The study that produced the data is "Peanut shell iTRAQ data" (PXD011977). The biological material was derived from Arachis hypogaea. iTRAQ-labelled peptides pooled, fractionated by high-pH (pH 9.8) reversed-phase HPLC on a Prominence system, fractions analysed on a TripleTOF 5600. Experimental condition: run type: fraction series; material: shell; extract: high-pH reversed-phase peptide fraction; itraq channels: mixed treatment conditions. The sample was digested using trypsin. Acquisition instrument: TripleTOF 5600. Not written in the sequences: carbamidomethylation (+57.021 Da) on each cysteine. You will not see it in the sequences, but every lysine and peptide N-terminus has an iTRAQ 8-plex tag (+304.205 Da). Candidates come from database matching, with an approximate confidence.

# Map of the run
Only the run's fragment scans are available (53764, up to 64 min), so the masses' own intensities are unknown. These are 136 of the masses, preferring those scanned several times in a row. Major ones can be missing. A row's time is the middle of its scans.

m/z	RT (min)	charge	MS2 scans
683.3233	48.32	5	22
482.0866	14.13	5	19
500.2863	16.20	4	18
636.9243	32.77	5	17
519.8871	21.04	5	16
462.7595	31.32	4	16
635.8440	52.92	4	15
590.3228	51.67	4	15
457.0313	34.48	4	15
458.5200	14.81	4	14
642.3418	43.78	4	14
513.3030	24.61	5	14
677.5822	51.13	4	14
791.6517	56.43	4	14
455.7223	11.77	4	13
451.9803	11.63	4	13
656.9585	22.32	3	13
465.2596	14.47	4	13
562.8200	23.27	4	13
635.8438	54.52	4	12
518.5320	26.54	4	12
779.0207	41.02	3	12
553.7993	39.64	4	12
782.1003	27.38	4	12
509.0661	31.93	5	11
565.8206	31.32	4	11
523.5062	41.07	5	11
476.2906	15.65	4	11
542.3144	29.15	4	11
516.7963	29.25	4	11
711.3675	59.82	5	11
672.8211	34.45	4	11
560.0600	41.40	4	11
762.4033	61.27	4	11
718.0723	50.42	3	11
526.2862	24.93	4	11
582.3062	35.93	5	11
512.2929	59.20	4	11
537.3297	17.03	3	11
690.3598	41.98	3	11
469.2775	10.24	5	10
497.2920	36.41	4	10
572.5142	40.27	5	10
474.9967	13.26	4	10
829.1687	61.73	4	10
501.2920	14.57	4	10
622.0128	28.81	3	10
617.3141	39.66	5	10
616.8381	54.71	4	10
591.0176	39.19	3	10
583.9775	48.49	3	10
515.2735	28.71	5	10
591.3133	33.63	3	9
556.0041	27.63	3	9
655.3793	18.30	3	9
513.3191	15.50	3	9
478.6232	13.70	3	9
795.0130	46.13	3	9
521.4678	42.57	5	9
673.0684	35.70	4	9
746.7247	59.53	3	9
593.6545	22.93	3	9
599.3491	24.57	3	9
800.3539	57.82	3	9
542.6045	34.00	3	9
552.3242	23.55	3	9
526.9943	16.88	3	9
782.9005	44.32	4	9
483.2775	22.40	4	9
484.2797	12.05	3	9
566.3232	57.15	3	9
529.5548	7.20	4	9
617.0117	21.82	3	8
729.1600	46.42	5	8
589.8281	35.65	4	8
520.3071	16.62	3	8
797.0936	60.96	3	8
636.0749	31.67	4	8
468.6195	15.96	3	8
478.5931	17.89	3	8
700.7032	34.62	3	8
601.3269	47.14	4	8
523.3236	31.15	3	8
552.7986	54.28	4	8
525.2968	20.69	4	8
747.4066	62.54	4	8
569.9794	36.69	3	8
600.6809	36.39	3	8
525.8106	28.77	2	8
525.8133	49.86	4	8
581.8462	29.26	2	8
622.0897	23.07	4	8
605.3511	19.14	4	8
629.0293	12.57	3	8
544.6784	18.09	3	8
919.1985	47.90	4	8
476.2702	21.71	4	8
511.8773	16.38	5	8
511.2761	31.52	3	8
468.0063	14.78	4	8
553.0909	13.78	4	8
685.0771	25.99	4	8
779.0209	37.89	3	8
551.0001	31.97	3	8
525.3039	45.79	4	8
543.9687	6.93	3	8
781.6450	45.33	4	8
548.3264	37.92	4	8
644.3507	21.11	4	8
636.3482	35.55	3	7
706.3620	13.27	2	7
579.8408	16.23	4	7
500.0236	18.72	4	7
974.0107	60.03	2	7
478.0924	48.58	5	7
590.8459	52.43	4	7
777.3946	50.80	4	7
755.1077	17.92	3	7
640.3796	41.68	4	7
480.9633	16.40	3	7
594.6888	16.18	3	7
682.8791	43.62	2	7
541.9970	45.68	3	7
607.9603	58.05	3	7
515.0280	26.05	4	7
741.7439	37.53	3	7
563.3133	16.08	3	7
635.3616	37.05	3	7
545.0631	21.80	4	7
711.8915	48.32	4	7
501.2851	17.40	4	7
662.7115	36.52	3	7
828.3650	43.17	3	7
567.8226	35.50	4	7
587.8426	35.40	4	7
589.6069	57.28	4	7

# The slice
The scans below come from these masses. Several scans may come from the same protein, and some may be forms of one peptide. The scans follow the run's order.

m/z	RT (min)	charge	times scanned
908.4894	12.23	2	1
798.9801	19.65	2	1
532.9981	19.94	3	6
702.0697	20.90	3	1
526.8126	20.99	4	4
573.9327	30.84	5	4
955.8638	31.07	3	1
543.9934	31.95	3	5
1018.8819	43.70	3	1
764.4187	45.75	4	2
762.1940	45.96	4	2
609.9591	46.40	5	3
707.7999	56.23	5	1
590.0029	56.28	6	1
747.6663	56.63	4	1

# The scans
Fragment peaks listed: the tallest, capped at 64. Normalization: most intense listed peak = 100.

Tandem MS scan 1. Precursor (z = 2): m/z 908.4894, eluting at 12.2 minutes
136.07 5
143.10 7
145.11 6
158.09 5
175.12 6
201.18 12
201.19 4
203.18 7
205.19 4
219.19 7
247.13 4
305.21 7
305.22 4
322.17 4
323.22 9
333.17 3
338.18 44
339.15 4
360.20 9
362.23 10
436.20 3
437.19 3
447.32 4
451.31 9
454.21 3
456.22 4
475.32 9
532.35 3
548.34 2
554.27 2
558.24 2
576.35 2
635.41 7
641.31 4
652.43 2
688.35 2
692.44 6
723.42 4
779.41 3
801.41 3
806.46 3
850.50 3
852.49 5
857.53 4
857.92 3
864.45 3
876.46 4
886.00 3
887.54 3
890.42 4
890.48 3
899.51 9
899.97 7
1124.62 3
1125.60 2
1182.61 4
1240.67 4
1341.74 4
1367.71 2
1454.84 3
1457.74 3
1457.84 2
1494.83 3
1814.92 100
Candidate sequences: {"GITFENSAGPSK": "very strong"}
Assignments: b1 at 362.23, a2 at 447.32, y1 at 451.31, b2 at 475.32, y3 at 635.41, y4 at 692.44, b4 at 723.42, y6 at 850.50, b5 at 852.49, parent-H2O^2+ at 899.51, b8 at 1124.62, y9 at 1240.67

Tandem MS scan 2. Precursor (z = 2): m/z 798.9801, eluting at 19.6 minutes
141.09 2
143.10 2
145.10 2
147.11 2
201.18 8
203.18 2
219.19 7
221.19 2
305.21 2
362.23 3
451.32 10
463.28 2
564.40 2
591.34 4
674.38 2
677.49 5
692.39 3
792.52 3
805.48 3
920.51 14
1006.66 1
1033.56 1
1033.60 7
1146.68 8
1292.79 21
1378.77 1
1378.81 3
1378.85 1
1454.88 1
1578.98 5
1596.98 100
Candidate sequences: {"GTQTIDLIK": "very strong"}
Assignments: b1 at 362.23, y1 at 451.32, b2 at 463.28, y2 at 564.40, b3 at 591.34, b4-H2O at 674.38, y3 at 677.49, b4 at 692.39, y4 at 792.52, b5 at 805.48, b6 at 920.51, y6 at 1006.66, b7 at 1033.60, b8 at 1146.68, parent at 1596.98

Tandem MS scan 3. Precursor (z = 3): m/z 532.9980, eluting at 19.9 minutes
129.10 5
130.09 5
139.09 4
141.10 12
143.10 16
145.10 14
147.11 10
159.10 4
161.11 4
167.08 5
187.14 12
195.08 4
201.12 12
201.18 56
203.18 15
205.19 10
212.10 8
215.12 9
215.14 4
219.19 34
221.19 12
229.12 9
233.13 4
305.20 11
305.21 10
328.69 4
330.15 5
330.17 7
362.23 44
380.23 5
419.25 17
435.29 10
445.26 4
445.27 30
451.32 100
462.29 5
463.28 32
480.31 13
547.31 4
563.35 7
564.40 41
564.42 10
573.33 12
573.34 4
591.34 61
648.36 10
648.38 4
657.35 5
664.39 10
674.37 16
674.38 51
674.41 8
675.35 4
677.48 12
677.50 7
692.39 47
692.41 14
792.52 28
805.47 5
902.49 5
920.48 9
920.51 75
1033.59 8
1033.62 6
The same neutral mass as scan 2, at another charge and at about the same time. Shared peaks include that scan's b4, b5, b6, b7, y1, y2, y3 and y4.
Candidate sequences: {"GTQTIDLIK": "very strong"}
Assignments: internal TI-CO at 187.14, internal ID-CO at 201.12, internal TI at 215.14, internal ID at 229.12, cleaved tag at 305.21, internal TID at 330.17, b1 at 362.23, a2 at 435.29, b2-H2O at 445.27, y1 at 451.32, b2 at 463.28, a3 at 563.35, y2 at 564.40, b3-H2O at 573.33, b3 at 591.34, a4 at 664.39, b4-H2O at 674.38, b4-NH3 at 675.35, y3 at 677.48, b4 at 692.39, y4 at 792.52, b5 at 805.47, b6-H2O at 902.49, b6 at 920.51, b7 at 1033.59

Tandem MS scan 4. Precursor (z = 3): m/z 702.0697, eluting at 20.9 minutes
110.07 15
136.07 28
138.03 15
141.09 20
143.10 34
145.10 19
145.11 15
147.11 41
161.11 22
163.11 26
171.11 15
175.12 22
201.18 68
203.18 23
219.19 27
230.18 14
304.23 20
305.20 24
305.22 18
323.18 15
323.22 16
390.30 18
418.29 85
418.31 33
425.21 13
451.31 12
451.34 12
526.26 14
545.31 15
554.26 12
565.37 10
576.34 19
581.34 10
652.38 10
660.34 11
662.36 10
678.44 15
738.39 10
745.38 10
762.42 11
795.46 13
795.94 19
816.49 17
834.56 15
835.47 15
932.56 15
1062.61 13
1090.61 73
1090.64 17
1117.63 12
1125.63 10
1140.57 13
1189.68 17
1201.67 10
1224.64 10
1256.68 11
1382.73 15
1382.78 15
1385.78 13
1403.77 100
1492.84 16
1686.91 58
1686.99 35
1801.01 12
Candidate sequences: {"IPPTEEIADRINK": "very strong"}
Assignments: a1 at 390.30, b1 at 418.29, y1 at 451.31, y3 at 678.44, y10-NH3^2+ at 738.39, y12 at 1686.91

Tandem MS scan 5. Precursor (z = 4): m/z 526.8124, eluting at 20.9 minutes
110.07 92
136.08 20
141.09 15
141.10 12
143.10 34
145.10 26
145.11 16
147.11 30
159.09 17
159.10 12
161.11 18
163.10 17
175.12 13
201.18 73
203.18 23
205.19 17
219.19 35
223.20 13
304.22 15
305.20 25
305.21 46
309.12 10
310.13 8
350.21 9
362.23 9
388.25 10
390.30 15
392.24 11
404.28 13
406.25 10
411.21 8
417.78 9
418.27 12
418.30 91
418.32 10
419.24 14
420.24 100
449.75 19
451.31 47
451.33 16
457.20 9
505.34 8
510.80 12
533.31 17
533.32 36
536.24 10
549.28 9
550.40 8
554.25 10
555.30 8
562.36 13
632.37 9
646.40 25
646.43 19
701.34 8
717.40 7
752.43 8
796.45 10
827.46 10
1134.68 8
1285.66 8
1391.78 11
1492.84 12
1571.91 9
Candidate sequences: {"IPPTEEIADRINK": "very strong"}
Assignments: a1 at 390.30, y4^2+ at 417.78, b1 at 418.30, y1 at 451.31, y6^2+ at 510.80, b12^2+ at 827.46, y9 at 1391.78, y10 at 1492.84

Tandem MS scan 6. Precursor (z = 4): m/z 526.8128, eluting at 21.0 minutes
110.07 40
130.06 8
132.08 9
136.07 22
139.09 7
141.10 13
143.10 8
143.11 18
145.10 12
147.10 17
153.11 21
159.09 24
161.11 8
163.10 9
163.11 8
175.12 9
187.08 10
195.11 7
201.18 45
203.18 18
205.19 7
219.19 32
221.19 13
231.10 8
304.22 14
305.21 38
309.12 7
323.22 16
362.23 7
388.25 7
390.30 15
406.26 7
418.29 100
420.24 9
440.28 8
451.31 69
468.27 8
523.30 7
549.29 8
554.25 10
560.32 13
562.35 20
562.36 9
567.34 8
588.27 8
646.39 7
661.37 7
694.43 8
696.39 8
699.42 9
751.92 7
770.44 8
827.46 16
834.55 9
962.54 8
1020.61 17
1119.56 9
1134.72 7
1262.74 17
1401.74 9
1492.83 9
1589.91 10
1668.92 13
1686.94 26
The same precursor as scan 5 and at about the same time. Shared peaks include scan 5's b1, b12^2+, y1 and y10.
Candidate sequences: {"IPPTEEIADRINK": "very strong"}
Assignments: cleaved tag at 305.21, a1 at 390.30, b1 at 418.29, y1 at 451.31, y7^2+ at 567.34, y9^2+ at 696.39, b11^2+ at 770.44, b12^2+ at 827.46, y4 at 834.55, y6 at 1020.61, y8 at 1262.74, y10 at 1492.83, y12-H2O at 1668.92, y12 at 1686.94

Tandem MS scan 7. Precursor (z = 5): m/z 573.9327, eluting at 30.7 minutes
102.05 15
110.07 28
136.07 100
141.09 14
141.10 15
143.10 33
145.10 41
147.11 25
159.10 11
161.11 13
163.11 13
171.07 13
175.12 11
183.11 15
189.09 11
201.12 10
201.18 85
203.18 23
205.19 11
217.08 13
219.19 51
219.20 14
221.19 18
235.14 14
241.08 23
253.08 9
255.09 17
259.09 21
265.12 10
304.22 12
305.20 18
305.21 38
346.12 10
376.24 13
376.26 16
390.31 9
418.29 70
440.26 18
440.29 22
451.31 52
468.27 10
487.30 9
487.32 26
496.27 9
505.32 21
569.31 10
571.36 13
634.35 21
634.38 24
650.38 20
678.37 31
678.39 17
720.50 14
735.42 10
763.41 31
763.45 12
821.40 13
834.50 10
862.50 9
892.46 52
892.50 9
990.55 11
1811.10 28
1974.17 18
Candidate sequences: {"ISEEEYVTSIKEEIRK": "very strong"}
Assignments: Imm-Y at 136.07, cleaved tag at 305.21, b1 at 418.29, y1 at 451.31, b2-H2O at 487.32, b2 at 505.32, y9^3+ at 571.36, b3 at 634.38, y3 at 720.50, b4 at 763.41, b5 at 892.46, y10 at 1811.10, y11 at 1974.17

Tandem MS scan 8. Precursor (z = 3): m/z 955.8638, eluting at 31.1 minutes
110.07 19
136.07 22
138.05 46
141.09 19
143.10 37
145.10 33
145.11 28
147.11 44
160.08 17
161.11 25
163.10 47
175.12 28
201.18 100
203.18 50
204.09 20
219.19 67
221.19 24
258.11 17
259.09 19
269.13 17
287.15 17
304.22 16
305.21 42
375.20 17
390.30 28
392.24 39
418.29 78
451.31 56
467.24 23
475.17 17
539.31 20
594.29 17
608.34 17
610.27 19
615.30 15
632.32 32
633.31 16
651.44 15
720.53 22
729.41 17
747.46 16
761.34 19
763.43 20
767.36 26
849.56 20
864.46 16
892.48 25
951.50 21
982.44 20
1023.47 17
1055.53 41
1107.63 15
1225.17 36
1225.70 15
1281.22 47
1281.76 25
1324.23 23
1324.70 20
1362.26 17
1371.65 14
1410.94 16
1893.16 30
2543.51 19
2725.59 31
The same neutral mass as scan 7, in a different charge state and at about the same time. The peaks in common include scan 7's b1, b4 and y1.
Candidate sequences: {"ISEEEYVTSIKEEIRK": "strong"}
Assignments: cleaved tag at 305.21, a1 at 390.30, b1 at 418.29, y1 at 451.31, b4 at 763.43, y4 at 849.56, b5 at 892.48, b6 at 1055.53, y13-H2O^2+ at 1107.63

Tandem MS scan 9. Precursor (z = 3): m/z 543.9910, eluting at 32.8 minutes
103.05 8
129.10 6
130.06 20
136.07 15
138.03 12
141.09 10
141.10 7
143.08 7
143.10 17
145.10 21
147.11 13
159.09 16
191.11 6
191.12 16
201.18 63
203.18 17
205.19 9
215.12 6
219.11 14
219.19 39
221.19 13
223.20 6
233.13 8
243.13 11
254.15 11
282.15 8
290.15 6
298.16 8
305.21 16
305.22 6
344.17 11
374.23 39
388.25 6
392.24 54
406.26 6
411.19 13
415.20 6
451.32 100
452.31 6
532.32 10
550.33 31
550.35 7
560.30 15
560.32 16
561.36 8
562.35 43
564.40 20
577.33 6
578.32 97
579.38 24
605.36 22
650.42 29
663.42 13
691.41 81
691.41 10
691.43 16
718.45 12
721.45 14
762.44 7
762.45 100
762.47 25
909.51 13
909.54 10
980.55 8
Candidate sequences: {"SWLAFAAQK": "very strong"}
Assignments: internal AA at 143.08, Imm-W at 159.09, internal AF-CO at 191.12, internal AF at 219.11, internal AFA at 290.15, b1 at 392.24, y1 at 451.32, a2 at 550.33, y2-NH3 at 562.35, b2 at 578.32, y2 at 579.38, y3 at 650.42, b3 at 691.41, y4 at 721.45, b4 at 762.45, b5 at 909.51, b6 at 980.55

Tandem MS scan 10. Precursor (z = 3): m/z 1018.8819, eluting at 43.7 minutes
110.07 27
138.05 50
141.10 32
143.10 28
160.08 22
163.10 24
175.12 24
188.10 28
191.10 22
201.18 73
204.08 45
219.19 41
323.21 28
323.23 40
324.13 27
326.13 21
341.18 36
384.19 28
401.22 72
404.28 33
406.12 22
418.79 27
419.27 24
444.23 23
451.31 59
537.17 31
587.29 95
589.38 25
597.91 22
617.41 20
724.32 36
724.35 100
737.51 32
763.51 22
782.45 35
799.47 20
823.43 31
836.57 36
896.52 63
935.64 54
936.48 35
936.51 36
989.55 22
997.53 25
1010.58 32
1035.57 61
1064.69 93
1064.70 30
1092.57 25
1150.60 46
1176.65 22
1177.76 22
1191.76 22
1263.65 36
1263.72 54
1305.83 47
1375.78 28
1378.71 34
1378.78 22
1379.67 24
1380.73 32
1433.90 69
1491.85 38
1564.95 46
Candidate sequences: {"KVVELQEELDIDVLVHGEPER": "very strong"}
Assignments: y1 at 175.12, y3-NH3 at 384.19, y3 at 401.22, b2^2+ at 418.79, b5^2+ at 589.38, y6 at 724.32, b1 at 737.51, b8^2+ at 782.45, b2 at 836.57, b10^2+ at 896.52, b3 at 935.64, y8 at 936.48, b12^2+ at 1010.58, y9 at 1035.57, b4 at 1064.69, y10 at 1150.60, b5 at 1177.76, y11 at 1263.65, b6 at 1305.83, y12 at 1378.71

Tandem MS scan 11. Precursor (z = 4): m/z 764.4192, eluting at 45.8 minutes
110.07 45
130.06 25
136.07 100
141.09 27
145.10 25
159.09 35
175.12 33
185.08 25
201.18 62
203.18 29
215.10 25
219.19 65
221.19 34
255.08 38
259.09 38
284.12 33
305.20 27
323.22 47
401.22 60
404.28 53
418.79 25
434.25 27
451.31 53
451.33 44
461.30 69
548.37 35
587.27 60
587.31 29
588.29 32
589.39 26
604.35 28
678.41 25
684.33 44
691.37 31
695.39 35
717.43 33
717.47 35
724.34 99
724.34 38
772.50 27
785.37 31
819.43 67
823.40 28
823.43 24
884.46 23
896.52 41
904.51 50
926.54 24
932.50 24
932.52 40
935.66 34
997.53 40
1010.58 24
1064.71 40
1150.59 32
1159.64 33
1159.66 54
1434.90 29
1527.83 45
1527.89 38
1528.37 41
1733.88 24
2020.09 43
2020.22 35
The same neutral mass as scan 10, at another charge, but 2 min later. Recurring here: that scan's b3, b5^2+, b10^2+, b12^2+, y1, y3, y6 and y10.
Candidate sequences: {"KVVELQEELDIDVLVHGEPER": "very strong"}
Assignments: y1 at 175.12, internal GEP at 284.12, y3 at 401.22, b2^2+ at 418.79, y5 at 587.27, b5^2+ at 589.39, y6 at 724.34, y7 at 823.40, b10^2+ at 896.52, b3 at 935.66, b12^2+ at 1010.58, b4 at 1064.71, y10 at 1150.59, b7 at 1434.90

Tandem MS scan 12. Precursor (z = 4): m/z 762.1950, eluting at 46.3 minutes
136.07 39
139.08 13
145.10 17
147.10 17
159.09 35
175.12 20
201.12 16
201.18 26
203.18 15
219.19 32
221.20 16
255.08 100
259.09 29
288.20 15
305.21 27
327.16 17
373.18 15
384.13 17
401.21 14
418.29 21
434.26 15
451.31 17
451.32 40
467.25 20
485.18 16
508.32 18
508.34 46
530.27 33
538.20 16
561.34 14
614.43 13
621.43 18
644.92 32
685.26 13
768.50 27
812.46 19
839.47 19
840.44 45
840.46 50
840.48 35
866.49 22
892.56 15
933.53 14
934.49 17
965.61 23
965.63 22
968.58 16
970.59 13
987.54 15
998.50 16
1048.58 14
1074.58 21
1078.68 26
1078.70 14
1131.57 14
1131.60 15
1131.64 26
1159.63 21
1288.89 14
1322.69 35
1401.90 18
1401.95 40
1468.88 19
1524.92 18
Candidate sequences: {"KLN(deam)LPILPTTTIGSFPQTPELR": "moderate"}
Assignments: y1 at 175.12, y2 at 288.20, b6^2+ at 644.92, y7 at 840.46, b11-H2O^2+ at 892.56, b3 at 965.63, y8 at 987.54, b4 at 1078.70, y10 at 1131.57, b7 at 1401.95

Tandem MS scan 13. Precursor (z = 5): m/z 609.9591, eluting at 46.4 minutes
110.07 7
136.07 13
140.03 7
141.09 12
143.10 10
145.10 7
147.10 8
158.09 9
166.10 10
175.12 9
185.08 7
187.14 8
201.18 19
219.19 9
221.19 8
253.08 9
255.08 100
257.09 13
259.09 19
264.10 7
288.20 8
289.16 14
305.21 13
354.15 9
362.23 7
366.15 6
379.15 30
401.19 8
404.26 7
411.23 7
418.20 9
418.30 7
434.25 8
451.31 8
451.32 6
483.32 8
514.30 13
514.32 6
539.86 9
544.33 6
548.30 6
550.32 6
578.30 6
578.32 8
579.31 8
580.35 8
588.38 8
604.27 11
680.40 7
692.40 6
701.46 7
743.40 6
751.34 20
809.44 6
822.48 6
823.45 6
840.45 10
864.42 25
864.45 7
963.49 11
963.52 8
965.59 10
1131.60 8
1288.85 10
Candidate sequences: {"KLN(deam)LPILPTTTIGSFPQTPELR": "strong"}
Assignments: y1 at 175.12, y2 at 288.20, b3^2+ at 483.32, y4 at 514.30, b4^2+ at 539.86, b5^2+ at 588.38, b7^2+ at 701.46, y6 at 743.40, y7 at 840.45, b6 at 1288.85

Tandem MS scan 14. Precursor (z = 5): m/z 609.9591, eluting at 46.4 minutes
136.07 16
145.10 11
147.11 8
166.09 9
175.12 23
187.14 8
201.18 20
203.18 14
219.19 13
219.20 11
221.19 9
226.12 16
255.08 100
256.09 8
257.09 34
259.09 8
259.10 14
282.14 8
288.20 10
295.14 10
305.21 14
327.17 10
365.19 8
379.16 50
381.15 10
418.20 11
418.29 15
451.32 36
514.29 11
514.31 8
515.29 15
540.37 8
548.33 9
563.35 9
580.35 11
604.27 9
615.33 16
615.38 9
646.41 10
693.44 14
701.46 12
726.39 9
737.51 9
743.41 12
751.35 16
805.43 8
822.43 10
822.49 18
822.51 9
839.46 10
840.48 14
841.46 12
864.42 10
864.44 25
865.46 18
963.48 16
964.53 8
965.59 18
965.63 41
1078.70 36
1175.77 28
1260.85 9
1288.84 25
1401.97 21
Same precursor as scan 13 and at about the same time. Recurring here: scan 13's b6, b7^2+, y1, y4 and y6.
Candidate sequences: {"KLN(deam)LPILPTTTIGSFPQTPELR": "moderate"}
Assignments: y1 at 175.12, y2 at 288.20, cleaved tag at 305.21, y4 at 514.29, b7^2+ at 701.46, y6-NH3 at 726.39, b1 at 737.51, y6 at 743.41, y7-H2O at 822.43, b3 at 965.63, b4 at 1078.70, b5 at 1175.77, b6 at 1288.84

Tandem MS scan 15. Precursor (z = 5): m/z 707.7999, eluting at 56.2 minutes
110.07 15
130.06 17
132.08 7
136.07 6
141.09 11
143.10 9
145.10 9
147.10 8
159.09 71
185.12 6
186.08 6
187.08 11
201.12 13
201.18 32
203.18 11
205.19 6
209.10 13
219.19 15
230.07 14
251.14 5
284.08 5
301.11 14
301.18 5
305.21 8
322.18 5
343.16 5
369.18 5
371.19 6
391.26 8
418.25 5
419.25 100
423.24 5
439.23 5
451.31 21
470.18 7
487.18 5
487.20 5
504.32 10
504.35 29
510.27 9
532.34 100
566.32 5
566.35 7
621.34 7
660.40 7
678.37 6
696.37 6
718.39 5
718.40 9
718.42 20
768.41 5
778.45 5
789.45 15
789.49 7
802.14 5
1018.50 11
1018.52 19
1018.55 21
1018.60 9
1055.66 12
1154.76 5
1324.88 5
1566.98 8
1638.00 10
Candidate sequences: {"NIWANDLAGSLSTLHALEGIVGKDK": "very strong"}
Assignments: internal NDL at 343.16, internal ALEG at 371.19, a1 at 391.26, b1 at 419.25, internal TLHA at 423.24, internal STLH at 439.23, y1 at 451.31, a2 at 504.35, b2 at 532.34, y2 at 566.35, b3 at 718.42, y17^3+ at 778.45, b4 at 789.45, y18^3+ at 802.14, b6 at 1018.52, y4 at 1055.66, y9 at 1566.98, y10 at 1638.00

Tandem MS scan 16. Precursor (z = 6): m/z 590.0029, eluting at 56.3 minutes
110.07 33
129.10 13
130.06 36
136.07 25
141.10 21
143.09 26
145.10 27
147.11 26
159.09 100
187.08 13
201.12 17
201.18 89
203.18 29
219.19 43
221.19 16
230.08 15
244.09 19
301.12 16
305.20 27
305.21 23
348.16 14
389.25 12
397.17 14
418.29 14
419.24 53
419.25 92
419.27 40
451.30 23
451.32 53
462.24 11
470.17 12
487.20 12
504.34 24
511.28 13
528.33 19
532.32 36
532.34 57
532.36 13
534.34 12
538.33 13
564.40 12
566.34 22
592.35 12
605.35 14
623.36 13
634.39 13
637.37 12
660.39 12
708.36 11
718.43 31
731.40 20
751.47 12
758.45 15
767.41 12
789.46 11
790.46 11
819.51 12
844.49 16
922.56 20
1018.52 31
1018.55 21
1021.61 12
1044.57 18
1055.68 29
Same neutral mass as scan 15, in a different charge state and at about the same time. Shared peaks include scan 15's b1, b2, b4, b6, y1, y2 and y4.
Candidate sequences: {"NIWANDLAGSLSTLHALEGIVGKDK": "strong"}
Assignments: cleaved tag at 305.21, b1 at 419.25, y1 at 451.32, a2 at 504.34, b2 at 532.34, y2 at 566.34, y11^3+ at 592.35, internal GKD at 605.35, y8-H2O^2+ at 718.43, b4 at 789.46, y10^2+ at 819.51, b6 at 1018.52, y4 at 1055.68

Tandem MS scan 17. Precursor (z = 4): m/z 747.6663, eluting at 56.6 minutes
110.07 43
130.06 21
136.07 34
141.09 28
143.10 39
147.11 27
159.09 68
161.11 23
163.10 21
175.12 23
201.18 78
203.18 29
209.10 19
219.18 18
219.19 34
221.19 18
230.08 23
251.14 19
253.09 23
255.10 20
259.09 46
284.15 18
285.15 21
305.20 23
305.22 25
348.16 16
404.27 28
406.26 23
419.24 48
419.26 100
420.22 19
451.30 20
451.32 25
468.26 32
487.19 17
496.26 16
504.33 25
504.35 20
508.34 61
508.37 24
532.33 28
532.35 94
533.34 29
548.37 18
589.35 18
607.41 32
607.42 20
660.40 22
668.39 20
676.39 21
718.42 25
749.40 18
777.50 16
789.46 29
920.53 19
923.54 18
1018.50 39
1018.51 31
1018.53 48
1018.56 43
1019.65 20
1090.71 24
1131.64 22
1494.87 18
Relative to scan 15, the neutral mass is about 547.33 Da lighter. The peaks in common include that scan's b1, b2, b3, b4, b6 and y1. Moved by the same mass: scan 15's y4 to 508.34 (y2 here), y9 to 1019.65 (y7 here).
Candidate sequences: {"NIWANDLAGSLSTLHALEGIVGK": "strong"}
Assignments: b1 at 419.26, y1 at 451.32, a2 at 504.35, y2 at 508.34, b2 at 532.35, y3 at 607.41, b3 at 718.42, y5 at 777.50, b4 at 789.46, y16-NH3^2+ at 920.53, b6 at 1018.53, y7 at 1019.65

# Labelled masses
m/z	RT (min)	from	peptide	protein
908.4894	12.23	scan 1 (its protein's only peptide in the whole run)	GITFENSAGPSK	Pectinesterase (A0A445CMK2) (rests on one peptide)
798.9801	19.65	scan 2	GTQTIDLIK	5-methyltetrahydropteroyltriglutamate--homocysteine S-methyltransferase (A0A445CSG3)
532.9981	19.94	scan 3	GTQTIDLIK	5-methyltetrahydropteroyltriglutamate--homocysteine S-methyltransferase (A0A445CSG3)
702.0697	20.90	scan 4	IPPTEEIADRINK	5-methyltetrahydropteroyltriglutamate--homocysteine S-methyltransferase (A0A445CSG3)
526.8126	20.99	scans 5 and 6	IPPTEEIADRINK	5-methyltetrahydropteroyltriglutamate--homocysteine S-methyltransferase (A0A445CSG3)
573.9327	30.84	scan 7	ISEEEYVTSIKEEIRK	5-methyltetrahydropteroyltriglutamate--homocysteine S-methyltransferase (A0A445CSG3)
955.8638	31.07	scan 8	ISEEEYVTSIKEEIRK	5-methyltetrahydropteroyltriglutamate--homocysteine S-methyltransferase (A0A445CSG3)
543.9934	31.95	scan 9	SWLAFAAQK	5-methyltetrahydropteroyltriglutamate--homocysteine S-methyltransferase (A0A445CSG3)
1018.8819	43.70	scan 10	KVVELQEELDIDVLVHGEPER	5-methyltetrahydropteroyltriglutamate--homocysteine S-methyltransferase (A0A445CSG3)
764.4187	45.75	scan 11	KVVELQEELDIDVLVHGEPER	5-methyltetrahydropteroyltriglutamate--homocysteine S-methyltransferase (A0A445CSG3)
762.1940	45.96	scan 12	KLN(deam)LPILPTTTIGSFPQTPELR (uncertain)	5-methyltetrahydropteroyltriglutamate--homocysteine S-methyltransferase (A0A445CSG3), if the peptide is right
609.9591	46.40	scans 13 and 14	KLN(deam)LPILPTTTIGSFPQTPELR	5-methyltetrahydropteroyltriglutamate--homocysteine S-methyltransferase (A0A445CSG3)
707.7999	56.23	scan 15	NIWANDLAGSLSTLHALEGIVGKDK	5-methyltetrahydropteroyltriglutamate--homocysteine S-methyltransferase (A0A445CSG3)
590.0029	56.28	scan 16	NIWANDLAGSLSTLHALEGIVGKDK	5-methyltetrahydropteroyltriglutamate--homocysteine S-methyltransferase (A0A445CSG3)
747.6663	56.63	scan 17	NIWANDLAGSLSTLHALEGIVGK	5-methyltetrahydropteroyltriglutamate--homocysteine S-methyltransferase (A0A445CSG3)

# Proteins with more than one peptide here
- Scans 2, 3, 4, 5, 6, 7, 8, 9, 10, 11, 13, 15, 16 and 17: 8 peptides of 5-methyltetrahydropteroyltriglutamate--homocysteine S-methyltransferase (Ahy_A06g029153, A0A445CSG3). These scans cover residues 271-279, 297-321, 349-357, 426-447, 458-493 and 705-717 of its 763 residues. Scans 12 and 14 may belong here too.